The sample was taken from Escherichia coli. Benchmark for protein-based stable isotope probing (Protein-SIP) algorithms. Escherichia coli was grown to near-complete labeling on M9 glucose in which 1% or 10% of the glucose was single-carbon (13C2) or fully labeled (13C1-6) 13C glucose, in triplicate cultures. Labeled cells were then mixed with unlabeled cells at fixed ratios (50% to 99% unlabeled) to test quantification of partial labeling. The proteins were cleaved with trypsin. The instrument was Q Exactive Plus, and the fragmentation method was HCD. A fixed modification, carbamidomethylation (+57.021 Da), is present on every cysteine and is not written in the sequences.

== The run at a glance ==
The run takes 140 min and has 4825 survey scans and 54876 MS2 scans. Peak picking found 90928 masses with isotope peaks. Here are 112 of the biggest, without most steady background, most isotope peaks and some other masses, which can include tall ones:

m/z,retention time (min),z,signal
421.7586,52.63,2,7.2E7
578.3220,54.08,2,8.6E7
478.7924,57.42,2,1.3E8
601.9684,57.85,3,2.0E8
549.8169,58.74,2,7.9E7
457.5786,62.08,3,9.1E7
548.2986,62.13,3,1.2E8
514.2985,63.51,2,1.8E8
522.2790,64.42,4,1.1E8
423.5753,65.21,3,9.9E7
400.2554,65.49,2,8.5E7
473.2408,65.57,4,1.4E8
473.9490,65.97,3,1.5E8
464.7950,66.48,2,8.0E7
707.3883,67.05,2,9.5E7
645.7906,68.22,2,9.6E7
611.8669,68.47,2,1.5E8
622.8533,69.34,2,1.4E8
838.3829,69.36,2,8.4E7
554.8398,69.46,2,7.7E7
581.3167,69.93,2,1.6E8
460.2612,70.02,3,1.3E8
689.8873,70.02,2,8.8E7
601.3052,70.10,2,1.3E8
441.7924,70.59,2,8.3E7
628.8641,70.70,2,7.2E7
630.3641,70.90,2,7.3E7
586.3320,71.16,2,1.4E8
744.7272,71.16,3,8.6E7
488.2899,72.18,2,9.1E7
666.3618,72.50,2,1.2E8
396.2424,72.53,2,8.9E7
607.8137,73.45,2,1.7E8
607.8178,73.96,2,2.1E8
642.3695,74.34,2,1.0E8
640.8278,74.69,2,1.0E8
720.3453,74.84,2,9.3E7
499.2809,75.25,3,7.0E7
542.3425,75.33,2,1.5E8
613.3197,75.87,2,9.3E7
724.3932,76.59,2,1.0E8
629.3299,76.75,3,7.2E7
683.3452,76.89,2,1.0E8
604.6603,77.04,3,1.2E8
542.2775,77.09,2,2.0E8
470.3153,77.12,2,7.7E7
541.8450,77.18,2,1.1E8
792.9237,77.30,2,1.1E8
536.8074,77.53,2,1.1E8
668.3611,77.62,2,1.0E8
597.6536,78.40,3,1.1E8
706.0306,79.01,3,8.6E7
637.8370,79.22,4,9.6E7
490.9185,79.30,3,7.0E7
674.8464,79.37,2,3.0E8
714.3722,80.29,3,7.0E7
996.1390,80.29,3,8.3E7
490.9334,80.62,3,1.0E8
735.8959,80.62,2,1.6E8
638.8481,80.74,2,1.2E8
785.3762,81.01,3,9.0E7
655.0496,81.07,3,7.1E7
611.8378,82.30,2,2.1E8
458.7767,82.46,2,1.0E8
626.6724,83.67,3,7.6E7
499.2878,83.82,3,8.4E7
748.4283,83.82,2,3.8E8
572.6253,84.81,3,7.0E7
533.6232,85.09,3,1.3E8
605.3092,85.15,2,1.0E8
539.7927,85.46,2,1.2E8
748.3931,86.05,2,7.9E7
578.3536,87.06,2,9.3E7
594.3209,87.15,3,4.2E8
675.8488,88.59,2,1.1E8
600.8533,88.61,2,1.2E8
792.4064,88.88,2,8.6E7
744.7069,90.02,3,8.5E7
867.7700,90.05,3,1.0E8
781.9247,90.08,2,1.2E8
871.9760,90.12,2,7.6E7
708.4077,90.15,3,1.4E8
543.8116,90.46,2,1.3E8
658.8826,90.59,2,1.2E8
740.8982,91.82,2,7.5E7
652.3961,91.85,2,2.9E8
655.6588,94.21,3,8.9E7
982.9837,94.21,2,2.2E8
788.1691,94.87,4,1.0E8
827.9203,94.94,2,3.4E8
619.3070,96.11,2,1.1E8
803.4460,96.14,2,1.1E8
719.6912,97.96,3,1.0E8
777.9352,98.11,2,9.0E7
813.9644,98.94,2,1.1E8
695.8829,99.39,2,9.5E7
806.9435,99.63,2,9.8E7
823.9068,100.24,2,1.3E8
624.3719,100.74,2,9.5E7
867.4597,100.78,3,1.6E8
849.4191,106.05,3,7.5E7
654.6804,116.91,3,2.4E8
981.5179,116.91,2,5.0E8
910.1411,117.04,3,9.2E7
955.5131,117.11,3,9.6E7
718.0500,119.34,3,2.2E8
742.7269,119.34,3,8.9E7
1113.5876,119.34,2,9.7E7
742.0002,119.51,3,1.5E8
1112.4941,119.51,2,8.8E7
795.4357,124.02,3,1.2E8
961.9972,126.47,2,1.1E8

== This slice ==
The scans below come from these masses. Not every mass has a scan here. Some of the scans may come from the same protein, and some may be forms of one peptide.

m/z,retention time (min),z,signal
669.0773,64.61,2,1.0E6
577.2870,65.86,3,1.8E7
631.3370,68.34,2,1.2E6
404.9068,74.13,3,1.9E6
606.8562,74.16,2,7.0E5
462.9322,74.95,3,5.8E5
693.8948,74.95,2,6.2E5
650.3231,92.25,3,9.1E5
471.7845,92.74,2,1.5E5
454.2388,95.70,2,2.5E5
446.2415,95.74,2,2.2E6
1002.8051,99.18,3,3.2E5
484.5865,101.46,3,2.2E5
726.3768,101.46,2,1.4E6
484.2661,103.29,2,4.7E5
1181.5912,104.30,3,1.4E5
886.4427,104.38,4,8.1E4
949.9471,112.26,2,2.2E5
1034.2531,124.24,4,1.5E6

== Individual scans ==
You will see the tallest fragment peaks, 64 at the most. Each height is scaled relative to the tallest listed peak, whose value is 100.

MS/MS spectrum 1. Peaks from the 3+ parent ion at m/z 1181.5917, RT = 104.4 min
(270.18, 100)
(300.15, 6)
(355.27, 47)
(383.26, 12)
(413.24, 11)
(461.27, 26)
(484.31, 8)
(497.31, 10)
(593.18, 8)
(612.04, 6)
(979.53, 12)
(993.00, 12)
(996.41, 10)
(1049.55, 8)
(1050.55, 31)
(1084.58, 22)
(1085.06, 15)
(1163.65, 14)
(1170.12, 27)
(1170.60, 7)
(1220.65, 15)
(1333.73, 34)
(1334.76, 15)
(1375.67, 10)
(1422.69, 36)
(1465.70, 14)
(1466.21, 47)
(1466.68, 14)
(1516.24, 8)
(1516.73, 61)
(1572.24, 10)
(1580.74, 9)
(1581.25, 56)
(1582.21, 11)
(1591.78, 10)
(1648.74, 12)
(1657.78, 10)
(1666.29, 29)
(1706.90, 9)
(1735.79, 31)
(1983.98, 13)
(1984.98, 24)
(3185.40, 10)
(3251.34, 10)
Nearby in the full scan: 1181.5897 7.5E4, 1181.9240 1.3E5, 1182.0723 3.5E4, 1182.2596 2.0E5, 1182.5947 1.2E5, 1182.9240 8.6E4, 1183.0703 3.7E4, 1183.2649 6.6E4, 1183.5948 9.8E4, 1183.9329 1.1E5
Assigned peaks: 461.27 [y4+], 979.53 [y8+], 1050.55 [y9+ +A], 1163.65 [y10+ +L], 1333.73 [y12+ +GL], 1983.98 [y17+], 1084.58 [y19++ +AI], 1465.70 [y26++], 1516.24 [y27++ +T], 1580.74 [y28++ +E], 270.18 [b3+ +VLG], 383.26 [b4+ +I], 1572.24 [y28-NH3++], 355.27 [a4+], 300.15 [GIE internal], 413.24 [LGIE internal], 1984.98 [y17+ isotope]
Shortlist:
  VLGIETSCDETGIAIYDDEKGLLANQLYSQVK (prob. 90%)
From: tRNA N6-adenosine threonylcarbamoyltransferase (tsaD, Q8XBK3)

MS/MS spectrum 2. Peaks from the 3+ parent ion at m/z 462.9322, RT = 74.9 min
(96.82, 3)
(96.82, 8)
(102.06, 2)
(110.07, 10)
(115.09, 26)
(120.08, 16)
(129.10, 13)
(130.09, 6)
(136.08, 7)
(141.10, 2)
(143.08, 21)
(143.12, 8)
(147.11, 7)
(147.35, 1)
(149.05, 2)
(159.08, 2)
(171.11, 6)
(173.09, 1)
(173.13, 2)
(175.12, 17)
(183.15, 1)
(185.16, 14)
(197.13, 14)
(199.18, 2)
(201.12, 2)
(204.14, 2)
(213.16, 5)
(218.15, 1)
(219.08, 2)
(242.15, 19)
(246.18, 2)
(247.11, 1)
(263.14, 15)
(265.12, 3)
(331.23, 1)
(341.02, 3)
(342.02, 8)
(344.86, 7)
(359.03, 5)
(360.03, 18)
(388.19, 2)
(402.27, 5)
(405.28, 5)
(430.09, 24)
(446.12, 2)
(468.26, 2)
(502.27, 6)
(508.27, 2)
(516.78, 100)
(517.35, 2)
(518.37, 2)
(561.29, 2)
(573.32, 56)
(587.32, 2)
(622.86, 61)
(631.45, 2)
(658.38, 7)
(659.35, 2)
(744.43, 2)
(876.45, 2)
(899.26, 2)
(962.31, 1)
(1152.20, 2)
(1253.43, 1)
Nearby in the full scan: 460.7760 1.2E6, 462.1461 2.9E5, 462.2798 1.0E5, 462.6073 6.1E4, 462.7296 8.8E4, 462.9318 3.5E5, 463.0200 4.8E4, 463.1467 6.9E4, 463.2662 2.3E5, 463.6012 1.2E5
Assigned peaks: 147.11 [y1+ +K], 204.14 [y2+ +G], 573.32 [y10++], 658.38 [y12++ +VA], 171.11 [b2+ +AV], 242.15 [b3+ +A], 129.10 [y1-H2O+], 130.09 [y1-NH3+], 143.12 [a2+], 102.06 [imm(E)]
Shortlist:
  AVAVRRVTENSGK (prob. 90%)
From: Group II intron reverse transcriptase/maturase (AU473_28575, A0A5Q2EXA6)

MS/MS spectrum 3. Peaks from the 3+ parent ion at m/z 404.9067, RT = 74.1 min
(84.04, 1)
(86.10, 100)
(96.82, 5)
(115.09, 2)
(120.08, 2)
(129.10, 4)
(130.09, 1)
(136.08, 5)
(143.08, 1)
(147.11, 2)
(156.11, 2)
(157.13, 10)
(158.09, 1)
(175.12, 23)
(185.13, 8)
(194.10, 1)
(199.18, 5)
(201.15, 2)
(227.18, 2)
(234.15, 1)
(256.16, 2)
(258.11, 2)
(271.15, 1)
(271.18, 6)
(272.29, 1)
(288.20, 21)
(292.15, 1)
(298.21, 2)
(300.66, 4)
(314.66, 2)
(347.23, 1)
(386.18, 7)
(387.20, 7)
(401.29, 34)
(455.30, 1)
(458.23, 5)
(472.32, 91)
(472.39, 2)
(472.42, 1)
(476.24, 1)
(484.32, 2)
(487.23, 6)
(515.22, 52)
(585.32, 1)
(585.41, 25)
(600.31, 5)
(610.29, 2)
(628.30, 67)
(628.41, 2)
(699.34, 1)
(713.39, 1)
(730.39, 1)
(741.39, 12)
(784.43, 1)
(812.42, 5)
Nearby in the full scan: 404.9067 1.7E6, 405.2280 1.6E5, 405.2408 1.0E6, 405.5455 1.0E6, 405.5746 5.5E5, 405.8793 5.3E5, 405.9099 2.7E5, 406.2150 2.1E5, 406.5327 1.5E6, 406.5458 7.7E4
Assigned peaks: 175.12 [y1+ +R], 288.20 [y2+ +I], 401.29 [y3+ +L], 201.15 [y3++], 472.32 [y4+ +A], 585.41 [y5+ +L], 271.15 [b2+ +NR], 386.18 [b3+ +D], 515.22 [b4+ +E], 258.11 [b4++], 628.30 [b5+ +L], 314.66 [b5++], 741.39 [b6+ +L], 812.42 [b7+ +A], 158.09 [y1-NH3+], 271.18 [y2-NH3+], 455.30 [y4-NH3+], 610.29 [b5-H2O+], 487.23 [a4+], 600.31 [a5+], 713.39 [a6+], 784.43 [a7+], 157.13 [LA-CO internal], 185.13 [LA internal], 199.18 [LL-CO internal], 227.18 [LL internal], 298.21 [LLA internal], 84.04 [imm(E-H2O)], 86.10 [imm(L/I)]
Shortlist:
  NRDELLALIR (prob. 99%)
From: Magnesium and cobalt efflux protein CorC (corC, P0AE80)

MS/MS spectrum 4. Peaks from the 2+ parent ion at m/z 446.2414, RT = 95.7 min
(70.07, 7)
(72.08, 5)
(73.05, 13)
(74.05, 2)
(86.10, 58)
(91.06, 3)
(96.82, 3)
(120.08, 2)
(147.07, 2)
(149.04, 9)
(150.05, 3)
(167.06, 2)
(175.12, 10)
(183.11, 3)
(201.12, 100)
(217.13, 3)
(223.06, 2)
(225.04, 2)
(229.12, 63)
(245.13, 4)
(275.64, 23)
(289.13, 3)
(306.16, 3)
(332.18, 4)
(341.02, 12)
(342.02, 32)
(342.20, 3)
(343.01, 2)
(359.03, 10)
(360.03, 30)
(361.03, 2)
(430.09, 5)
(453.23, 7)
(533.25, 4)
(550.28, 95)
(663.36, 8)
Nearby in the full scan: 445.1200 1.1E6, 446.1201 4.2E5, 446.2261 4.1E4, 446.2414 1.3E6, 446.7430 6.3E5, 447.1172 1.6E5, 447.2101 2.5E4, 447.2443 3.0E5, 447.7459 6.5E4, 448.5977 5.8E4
Assigned peaks: 175.12 [y1+ +R], 306.16 [y2+ +M], 453.23 [y3+ +F], 550.28 [y4+ +P], 275.64 [y4++], 663.36 [y5+ +L], 332.18 [y5++], 229.12 [b2+ +DL], 342.20 [b3+ +L], 289.13 [y2-NH3+], 533.25 [y4-NH3+], 201.12 [a2+], 217.13 [PF-CO internal], 245.13 [PF internal], 70.07 [imm(P)], 86.10 [imm(L/I)], 120.08 [imm(F)]
Shortlist:
  DLLPFMR (prob. 99%)
From: Magnesium and cobalt efflux protein CorC (corC, P0AE80)

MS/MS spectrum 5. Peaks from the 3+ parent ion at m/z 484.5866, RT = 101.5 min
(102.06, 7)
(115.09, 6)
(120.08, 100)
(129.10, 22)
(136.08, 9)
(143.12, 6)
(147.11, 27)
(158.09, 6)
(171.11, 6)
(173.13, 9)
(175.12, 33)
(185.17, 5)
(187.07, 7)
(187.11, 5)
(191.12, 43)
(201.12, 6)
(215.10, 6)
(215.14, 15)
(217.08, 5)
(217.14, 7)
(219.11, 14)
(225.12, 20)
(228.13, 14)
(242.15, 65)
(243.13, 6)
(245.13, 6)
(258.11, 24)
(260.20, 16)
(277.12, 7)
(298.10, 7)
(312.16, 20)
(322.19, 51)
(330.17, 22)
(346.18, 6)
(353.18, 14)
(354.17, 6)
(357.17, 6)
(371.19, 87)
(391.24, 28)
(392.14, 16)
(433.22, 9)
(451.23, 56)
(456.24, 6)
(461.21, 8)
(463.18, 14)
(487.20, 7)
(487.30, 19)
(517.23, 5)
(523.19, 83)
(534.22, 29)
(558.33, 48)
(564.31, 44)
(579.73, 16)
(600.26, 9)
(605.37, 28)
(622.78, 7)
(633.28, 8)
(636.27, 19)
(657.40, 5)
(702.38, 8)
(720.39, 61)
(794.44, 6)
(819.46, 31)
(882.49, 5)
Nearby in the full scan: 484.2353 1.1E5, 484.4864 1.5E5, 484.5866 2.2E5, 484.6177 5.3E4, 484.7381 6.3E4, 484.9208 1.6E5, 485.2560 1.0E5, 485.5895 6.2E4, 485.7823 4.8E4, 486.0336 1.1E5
Assigned peaks: 147.11 [y1+ +K], 260.20 [y2+ +I], 391.24 [y3+ +M], 605.37 [y5+ +TL], 720.39 [y6+ +D], 819.46 [y7+ +V], 219.11 [b2+ +AF], 463.18 [b4+ +ED], 534.22 [b5+ +A], 633.28 [b6+ +V], 129.10 [y1-H2O+], 487.30 [y4-NH3+], 702.38 [y6-H2O+], 191.12 [a2+], 312.16 [DTL-H2O internal], 330.17 [DTL internal], 392.14 [FED internal], 461.21 [DTLM internal], 102.06 [imm(E)], 120.08 [imm(F)]
Shortlist:
  AFEDAVVDTLMIK (prob. 99%)
From: tRNA N6-adenosine threonylcarbamoyltransferase (tsaD, Q8XBK3)

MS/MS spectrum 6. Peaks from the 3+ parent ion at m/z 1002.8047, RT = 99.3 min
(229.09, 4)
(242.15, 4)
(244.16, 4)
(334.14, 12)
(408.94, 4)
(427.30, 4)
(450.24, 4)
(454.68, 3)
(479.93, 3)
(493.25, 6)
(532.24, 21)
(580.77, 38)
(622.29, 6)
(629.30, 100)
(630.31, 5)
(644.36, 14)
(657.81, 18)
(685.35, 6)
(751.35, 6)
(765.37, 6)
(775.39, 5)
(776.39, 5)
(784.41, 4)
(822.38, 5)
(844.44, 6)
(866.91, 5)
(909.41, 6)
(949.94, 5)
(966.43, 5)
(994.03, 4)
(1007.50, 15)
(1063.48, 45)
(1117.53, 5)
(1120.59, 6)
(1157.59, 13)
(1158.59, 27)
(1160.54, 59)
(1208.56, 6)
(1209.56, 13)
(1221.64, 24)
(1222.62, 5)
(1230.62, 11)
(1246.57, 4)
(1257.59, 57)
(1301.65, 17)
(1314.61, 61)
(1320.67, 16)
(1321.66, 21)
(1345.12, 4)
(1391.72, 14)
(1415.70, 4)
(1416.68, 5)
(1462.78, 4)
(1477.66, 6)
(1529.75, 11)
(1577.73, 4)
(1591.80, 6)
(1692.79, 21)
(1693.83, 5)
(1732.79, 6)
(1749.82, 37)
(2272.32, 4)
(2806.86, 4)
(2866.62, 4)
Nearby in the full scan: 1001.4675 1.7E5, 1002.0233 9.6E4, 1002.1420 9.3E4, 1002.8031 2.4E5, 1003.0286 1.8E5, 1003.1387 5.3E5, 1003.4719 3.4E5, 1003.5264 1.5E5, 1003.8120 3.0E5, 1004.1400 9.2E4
Assigned peaks: 493.25 [y4+], 622.29 [y5+ +E], 822.38 [y7+ +AE], 909.41 [y8+ +S], 966.43 [y9+ +G], 1063.48 [y10+ +P], 532.24 [y10++], 1160.54 [y11+ +P], 580.77 [y11++], 1257.59 [y12+ +P], 629.30 [y12++], 1314.61 [y13+ +G], 657.81 [y13++], 1477.66 [y14+ +Y], 334.14 [b3+ +AFD], 1117.53 [b10+], 1230.62 [b11+ +L], 1301.65 [b12+ +A], 1415.70 [b13+ +N], 1529.75 [b14+ +N], 765.37 [b14++], 1692.79 [b15+ +Y], 1749.82 [b16+ +G], 1732.79 [b16-NH3+], 866.91 [b16-NH3++], 229.09 [NN internal]
Shortlist:
  AFDLGITHFDLANNYGPPPGSAEENFGR (prob. 99%)
From: L-glyceraldehyde 3-phosphate reductase (gpr, Q8X529)

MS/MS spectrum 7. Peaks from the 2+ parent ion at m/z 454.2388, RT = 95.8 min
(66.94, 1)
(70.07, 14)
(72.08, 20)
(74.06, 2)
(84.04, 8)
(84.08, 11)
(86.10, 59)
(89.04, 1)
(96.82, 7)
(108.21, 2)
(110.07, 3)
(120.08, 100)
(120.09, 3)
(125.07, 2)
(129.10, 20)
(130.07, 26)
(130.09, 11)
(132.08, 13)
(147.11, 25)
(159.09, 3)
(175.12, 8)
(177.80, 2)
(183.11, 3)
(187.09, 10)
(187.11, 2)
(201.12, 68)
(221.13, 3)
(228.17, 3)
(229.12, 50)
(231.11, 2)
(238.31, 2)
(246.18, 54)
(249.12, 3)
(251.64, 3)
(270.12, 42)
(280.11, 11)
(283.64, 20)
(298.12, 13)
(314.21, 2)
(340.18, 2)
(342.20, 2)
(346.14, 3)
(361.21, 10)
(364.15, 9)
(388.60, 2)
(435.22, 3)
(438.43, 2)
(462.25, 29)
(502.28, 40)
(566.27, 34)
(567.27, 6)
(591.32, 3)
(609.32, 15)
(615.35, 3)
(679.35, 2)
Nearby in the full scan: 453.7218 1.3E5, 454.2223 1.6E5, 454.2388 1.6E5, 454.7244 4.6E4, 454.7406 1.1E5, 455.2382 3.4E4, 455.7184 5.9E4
Compared with scan 4, the neutral mass is about 15.99 Da heavier. Recurring here: scan 4's b2+, b3+ and y1+. Shifted by that mass, divided by the ion's charge: scan 4's y4+ to 566.27, y4++ to 283.64, y5+ to 679.35, y5++ to 340.18.
Assigned peaks: 175.12 [y1+ +R], 566.27 [y4+ +PFM(ox)], 283.64 [y4++], 679.35 [y5+ +L], 340.18 [y5++], 229.12 [b2+ +DL], 342.20 [b3+ +L], 502.28 [y4-CH4SO+], 251.64 [y4-CH4SO++], 201.12 [a2+], 314.21 [a3+], 70.07 [imm(P)], 86.10 [imm(L/I)], 120.08 [imm(F)]
Shortlist:
  DLLPFM(ox)R (prob. 75%)
From: Magnesium and cobalt efflux protein CorC (corC, P0AE80), if the peptide is right

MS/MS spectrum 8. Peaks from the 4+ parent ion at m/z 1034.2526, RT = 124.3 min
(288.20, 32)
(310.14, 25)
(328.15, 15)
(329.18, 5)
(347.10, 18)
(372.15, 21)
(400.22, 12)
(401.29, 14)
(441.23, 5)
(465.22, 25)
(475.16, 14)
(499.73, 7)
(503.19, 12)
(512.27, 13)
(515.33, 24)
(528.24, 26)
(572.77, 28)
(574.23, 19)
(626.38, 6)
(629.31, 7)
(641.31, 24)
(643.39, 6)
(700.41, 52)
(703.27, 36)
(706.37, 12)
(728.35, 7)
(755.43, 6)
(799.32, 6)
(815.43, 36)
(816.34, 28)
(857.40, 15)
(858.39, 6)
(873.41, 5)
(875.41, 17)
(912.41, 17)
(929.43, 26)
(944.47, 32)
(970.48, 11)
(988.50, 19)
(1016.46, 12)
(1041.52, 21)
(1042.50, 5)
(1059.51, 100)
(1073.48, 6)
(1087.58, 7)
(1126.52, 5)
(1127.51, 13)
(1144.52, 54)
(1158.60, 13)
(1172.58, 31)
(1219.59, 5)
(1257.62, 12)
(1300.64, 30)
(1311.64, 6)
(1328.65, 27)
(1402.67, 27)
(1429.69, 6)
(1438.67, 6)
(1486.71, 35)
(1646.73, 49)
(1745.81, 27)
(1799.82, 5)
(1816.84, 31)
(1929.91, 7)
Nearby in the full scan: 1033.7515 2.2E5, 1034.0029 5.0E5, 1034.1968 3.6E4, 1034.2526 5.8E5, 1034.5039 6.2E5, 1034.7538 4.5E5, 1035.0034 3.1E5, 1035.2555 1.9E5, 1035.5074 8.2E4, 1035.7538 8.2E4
Assigned peaks: -
Shortlist: none found

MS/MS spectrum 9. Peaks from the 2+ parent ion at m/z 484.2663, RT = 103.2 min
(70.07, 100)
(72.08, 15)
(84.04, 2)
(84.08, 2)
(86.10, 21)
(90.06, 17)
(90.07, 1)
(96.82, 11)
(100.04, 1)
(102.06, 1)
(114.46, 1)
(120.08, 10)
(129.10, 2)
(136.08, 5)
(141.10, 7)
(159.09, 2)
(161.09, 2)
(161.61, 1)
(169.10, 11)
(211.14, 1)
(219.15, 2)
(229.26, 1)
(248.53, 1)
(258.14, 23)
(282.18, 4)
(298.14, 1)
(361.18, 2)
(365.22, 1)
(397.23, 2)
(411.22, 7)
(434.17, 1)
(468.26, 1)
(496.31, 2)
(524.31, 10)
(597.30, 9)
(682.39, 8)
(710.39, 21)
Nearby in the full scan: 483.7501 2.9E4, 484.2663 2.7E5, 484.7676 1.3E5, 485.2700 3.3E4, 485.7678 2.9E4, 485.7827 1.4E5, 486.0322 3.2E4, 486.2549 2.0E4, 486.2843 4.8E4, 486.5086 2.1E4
Assigned peaks: 90.06 [y1+ +A], 161.09 [y2+ +A], 258.14 [y3+ +P], 397.23 [b3+ +WPL], 468.26 [b4+ +A], 597.30 [b5+ +E], 710.39 [b6+ +L], 682.39 [a6+], 141.10 [PA-CO internal], 169.10 [PA internal], 211.14 [PL internal], 282.18 [PLA internal], 411.22 [PLAE internal], 524.31 [PLAEL internal], 70.07 [imm(P)], 84.04 [imm(E-H2O)], 86.10 [imm(L/I)], 102.06 [imm(E)], 159.09 [imm(W)]
Shortlist:
  WPLAELPAA (prob. 99%)
From: tRNA N6-adenosine threonylcarbamoyltransferase (tsaD, Q8XBK3)

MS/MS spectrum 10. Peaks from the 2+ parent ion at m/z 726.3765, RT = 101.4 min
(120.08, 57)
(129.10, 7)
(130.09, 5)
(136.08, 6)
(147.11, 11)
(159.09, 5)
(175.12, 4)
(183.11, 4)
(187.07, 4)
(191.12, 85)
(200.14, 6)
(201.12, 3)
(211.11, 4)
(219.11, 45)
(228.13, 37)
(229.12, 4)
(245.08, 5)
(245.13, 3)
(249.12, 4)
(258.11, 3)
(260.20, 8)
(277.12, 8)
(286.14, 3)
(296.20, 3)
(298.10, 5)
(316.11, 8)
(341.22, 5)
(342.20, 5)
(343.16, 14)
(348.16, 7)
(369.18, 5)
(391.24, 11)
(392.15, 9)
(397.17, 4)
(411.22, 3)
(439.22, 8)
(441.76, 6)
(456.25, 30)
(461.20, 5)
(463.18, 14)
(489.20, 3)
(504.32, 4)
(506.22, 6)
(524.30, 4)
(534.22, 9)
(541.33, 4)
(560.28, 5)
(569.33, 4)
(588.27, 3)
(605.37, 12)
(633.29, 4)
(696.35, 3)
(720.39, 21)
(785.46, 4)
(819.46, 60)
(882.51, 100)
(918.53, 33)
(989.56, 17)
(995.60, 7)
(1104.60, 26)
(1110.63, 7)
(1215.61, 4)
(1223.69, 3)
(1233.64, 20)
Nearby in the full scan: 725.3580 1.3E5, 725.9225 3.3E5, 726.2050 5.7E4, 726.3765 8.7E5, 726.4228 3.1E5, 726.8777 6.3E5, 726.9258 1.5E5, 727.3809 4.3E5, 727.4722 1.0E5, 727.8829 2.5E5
The same neutral mass as scan 5, at another charge and at about the same time. Recurring here: that scan's b5+, b6+, y1+, y2+, y3+, y5+, y6+ and y7+.
Assigned peaks: 147.11 [y1+ +K], 260.20 [y2+ +I], 391.24 [y3+ +M], 504.32 [y4+ +L], 605.37 [y5+ +T], 720.39 [y6+ +D], 819.46 [y7+ +V], 918.53 [y8+ +V], 989.56 [y9+ +A], 1104.60 [y10+ +D], 1233.64 [y11+ +E], 219.11 [b2+ +AF], 348.16 [b3+ +E], 463.18 [b4+ +D], 534.22 [b5+ +A], 633.29 [b6+ +V], 129.10 [y1-H2O+], 130.09 [y1-NH3+], 191.12 [a2+], 506.22 [a5+], 187.07 [DA internal], 245.08 [ED internal], 245.13 [LM internal], 249.12 [FE-CO internal], 277.12 [FE internal], 286.14 [DAV internal], 298.10 [EDA-H2O internal], 316.11 [EDA internal], 392.15 [FED internal], 461.20 [DTLM internal], 120.08 [imm(F)]
Shortlist:
  AFEDAVVDTLMIK (prob. 99%)
From: tRNA N6-adenosine threonylcarbamoyltransferase (tsaD, Q8XBK3)
Probably mixed in: INLDIPGAVAQALR, 2+, precursor 725.92. Ions: 175.12 [y1+], 228.13 [b2+], 341.22 [b3+], 456.25 [b4+], 569.33 [b5+], 785.46 [y8+], 882.51 [y9+], 995.60 [y10+], 1110.63 [y11+]

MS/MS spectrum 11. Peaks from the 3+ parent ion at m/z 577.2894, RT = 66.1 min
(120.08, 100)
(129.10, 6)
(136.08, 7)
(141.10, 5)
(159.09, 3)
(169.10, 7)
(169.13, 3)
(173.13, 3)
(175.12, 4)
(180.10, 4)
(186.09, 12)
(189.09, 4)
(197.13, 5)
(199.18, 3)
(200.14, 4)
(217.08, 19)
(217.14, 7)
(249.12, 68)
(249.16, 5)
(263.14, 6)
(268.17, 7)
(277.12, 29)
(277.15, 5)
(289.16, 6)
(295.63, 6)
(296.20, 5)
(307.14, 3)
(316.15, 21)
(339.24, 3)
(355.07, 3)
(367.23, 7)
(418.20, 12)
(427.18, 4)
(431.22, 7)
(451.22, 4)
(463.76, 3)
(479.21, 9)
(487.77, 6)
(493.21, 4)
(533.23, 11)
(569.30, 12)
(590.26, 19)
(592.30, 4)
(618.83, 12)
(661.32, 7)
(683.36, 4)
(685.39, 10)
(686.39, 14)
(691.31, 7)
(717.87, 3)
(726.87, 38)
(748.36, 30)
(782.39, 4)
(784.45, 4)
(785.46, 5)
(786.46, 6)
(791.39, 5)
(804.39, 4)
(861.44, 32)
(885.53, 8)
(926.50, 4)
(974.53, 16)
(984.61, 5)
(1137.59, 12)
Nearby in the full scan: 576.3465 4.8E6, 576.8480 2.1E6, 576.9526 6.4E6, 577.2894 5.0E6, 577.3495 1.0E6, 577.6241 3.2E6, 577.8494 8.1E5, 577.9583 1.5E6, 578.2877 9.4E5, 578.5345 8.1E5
Assigned peaks: -
Shortlist: no reliable match
Part of the spectrum fits: FESEVYILSKDEGGR, 3+, precursor 576.95. Ions: 175.12 [y1+], 277.12 [b2+], 289.16 [y3+], 418.20 [y4+], 533.23 [y5+], 661.32 [y6+], 748.36 [y7+], 861.44 [y8+], 974.53 [y9+], 1137.59 [y10+]

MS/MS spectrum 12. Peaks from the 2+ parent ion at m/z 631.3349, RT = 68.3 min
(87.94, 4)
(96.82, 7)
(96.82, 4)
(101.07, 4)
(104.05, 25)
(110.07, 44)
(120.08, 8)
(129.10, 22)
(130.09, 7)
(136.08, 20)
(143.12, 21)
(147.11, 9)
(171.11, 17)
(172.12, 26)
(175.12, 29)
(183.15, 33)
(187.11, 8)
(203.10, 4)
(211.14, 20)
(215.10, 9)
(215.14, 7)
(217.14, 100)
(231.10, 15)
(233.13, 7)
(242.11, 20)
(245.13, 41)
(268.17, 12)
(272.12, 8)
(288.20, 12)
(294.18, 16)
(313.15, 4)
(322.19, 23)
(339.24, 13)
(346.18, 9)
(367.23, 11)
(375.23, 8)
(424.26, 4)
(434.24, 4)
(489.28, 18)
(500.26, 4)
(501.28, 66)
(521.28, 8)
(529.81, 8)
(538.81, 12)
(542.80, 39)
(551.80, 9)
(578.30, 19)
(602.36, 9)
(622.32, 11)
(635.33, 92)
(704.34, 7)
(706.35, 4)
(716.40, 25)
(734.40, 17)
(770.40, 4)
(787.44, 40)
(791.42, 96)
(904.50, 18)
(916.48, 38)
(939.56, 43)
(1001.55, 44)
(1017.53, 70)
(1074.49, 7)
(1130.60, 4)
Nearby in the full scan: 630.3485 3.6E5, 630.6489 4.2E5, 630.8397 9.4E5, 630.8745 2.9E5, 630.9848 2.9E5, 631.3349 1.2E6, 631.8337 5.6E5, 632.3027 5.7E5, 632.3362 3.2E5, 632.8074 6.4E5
Assigned peaks: 175.12 [y1+ +R], 288.20 [y2+ +L], 375.23 [y3+ +S], 489.28 [y4+ +N], 602.36 [y5+ +L], 716.40 [y6+ +N], 787.44 [y7+ +A], 916.48 [y8+ +E], 1017.53 [y9+ +T], 245.13 [b2+ +ML], 346.18 [b3+ +T], 500.26 [y9-H2O++], 217.14 [a2+], 622.32 [precursor-H2O++], 104.05 [imm(M)]
Shortlist:
  MLTEANLNSLR (prob. 99%)
From: L-glyceraldehyde 3-phosphate reductase (gpr, Q8X529)

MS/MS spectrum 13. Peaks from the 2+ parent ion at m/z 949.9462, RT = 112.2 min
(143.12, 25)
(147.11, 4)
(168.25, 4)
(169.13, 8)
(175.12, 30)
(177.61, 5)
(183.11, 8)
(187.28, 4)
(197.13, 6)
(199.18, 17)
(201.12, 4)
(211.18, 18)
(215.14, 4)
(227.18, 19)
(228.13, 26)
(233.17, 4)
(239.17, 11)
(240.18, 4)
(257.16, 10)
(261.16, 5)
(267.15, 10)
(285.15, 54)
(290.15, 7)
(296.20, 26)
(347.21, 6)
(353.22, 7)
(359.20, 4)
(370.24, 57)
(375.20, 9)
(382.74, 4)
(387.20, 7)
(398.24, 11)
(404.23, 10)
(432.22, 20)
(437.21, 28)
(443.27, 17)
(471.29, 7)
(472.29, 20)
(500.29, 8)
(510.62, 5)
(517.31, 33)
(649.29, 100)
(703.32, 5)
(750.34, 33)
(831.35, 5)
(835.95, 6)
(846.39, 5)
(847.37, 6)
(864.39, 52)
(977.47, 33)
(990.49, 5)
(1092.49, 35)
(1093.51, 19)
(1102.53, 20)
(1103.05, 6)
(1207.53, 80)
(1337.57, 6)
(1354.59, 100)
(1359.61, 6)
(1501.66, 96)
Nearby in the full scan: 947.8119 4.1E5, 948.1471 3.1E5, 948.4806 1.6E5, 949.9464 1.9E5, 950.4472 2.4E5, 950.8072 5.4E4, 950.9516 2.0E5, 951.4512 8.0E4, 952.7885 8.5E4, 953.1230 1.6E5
Assigned peaks: 175.12 [y1+ +R], 290.15 [y2+ +D], 437.21 [y3+ +F], 649.29 [y5+ +PD], 750.34 [y6+ +T], 864.39 [y7+ +N], 977.47 [y8+ +L], 1092.49 [y9+ +D], 1207.53 [y10+ +D], 1354.59 [y11+ +F], 1501.66 [y12+ +F], 228.13 [b3+ +GIG], 285.15 [b4+ +G], 398.24 [b5+ +L], 846.39 [y7-H2O+], 847.37 [y7-NH3+], 1337.57 [y11-NH3+], 267.15 [b4-H2O+], 143.12 [a2+], 257.16 [a4+], 370.24 [a5+], 233.17 [LF-CO internal], 261.16 [LF internal], 375.20 [GGLF internal]
Shortlist:
  GIGGLFFDDLNTPDFDR (prob. 99%)
From: Oxygen-dependent coproporphyrinogen-III oxidase (hemF, P36553)

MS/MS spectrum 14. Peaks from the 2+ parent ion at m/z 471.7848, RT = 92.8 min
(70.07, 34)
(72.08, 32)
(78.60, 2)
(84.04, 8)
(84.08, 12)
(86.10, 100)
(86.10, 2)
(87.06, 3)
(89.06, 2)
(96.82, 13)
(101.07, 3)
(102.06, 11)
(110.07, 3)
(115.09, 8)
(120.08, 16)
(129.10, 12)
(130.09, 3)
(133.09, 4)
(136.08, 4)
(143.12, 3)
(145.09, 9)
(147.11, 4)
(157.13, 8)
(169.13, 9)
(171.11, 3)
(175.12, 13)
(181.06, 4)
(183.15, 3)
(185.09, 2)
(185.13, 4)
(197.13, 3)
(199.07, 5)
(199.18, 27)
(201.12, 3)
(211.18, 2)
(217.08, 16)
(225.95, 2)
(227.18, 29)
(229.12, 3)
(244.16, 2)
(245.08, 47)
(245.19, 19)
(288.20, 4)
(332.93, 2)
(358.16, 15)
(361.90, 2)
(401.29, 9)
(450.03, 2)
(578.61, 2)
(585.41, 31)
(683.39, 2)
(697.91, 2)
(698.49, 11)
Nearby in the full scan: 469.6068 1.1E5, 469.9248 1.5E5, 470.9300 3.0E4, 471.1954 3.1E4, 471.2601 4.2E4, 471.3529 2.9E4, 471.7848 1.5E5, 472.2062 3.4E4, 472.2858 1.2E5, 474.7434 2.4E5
Relative to scan 3, this peptide measures about 270.14 Da lighter. Recurring here: scan 3's y1+, y2+, y3+ and y5+. Shifted by that mass: that scan's b4+ to 245.08 (b2+ here), b5+ to 358.16 (b3+ here).
Assigned peaks: 175.12 [y1+ +R], 288.20 [y2+ +I], 401.29 [y3+ +L], 585.41 [y5+ +LA], 698.49 [y6+ +L], 245.08 [b2+ +DE], 358.16 [b3+ +L], 217.08 [a2+], 157.13 [LA-CO internal], 185.13 [LA internal], 199.18 [LL-CO internal], 227.18 [LL internal], 84.04 [imm(E-H2O)], 86.10 [imm(L/I)], 102.06 [imm(E)]
Shortlist:
  DELLALIR (prob. 99%)
From: Magnesium and cobalt efflux protein CorC (corC, P0AE80)

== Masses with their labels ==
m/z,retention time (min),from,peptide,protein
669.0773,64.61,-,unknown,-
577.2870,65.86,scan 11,unknown,-
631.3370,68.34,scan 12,MLTEANLNSLR,gpr
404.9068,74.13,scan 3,NRDELLALIR,corC
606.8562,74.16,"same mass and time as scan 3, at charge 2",NRDELLALIR,corC
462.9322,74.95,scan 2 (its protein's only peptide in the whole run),AVAVRRVTENSGK,Group II intron reverse transcriptase/maturase (A0A5Q2EXA6) (rests on one peptide)
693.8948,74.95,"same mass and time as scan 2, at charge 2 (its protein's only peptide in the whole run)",AVAVRRVTENSGK,Group II intron reverse transcriptase/maturase (A0A5Q2EXA6) (rests on one peptide)
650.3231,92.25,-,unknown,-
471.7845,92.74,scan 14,DELLALIR,corC
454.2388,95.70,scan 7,DLLPFM(ox)R (uncertain),"corC, if the peptide is right"
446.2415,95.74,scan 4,DLLPFMR,corC
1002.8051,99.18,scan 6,AFDLGITHFDLANNYGPPPGSAEENFGR,gpr
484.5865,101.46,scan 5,AFEDAVVDTLMIK,tsaD
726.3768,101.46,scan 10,AFEDAVVDTLMIK,tsaD
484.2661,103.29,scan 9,WPLAELPAA,tsaD
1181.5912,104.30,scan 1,VLGIETSCDETGIAIYDDEKGLLANQLYSQVK,tsaD
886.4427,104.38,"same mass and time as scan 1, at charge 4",VLGIETSCDETGIAIYDDEKGLLANQLYSQVK,tsaD
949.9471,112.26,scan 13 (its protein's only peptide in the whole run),GIGGLFFDDLNTPDFDR,hemF (rests on one peptide)
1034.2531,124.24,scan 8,unknown,-

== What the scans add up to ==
- Scans 1, 5, 9 and 10: 3 peptides of tRNA N6-adenosine threonylcarbamoyltransferase (tsaD, Q8XBK3). These scans cover residues 3-34, 238-250 and 329-337 of its 337 residues.
- Scans 3, 4 and 14: 3 peptides of Magnesium and cobalt efflux protein CorC (corC, P0AE80). These scans cover residues 33-42 and 121-127 of its 292 residues. Scan 7 may belong here too.
- Scans 6 and 12: 2 peptides of L-glyceraldehyde 3-phosphate reductase (gpr, Q8X529). These scans cover residues 52-79 and 258-268 of its 346 residues.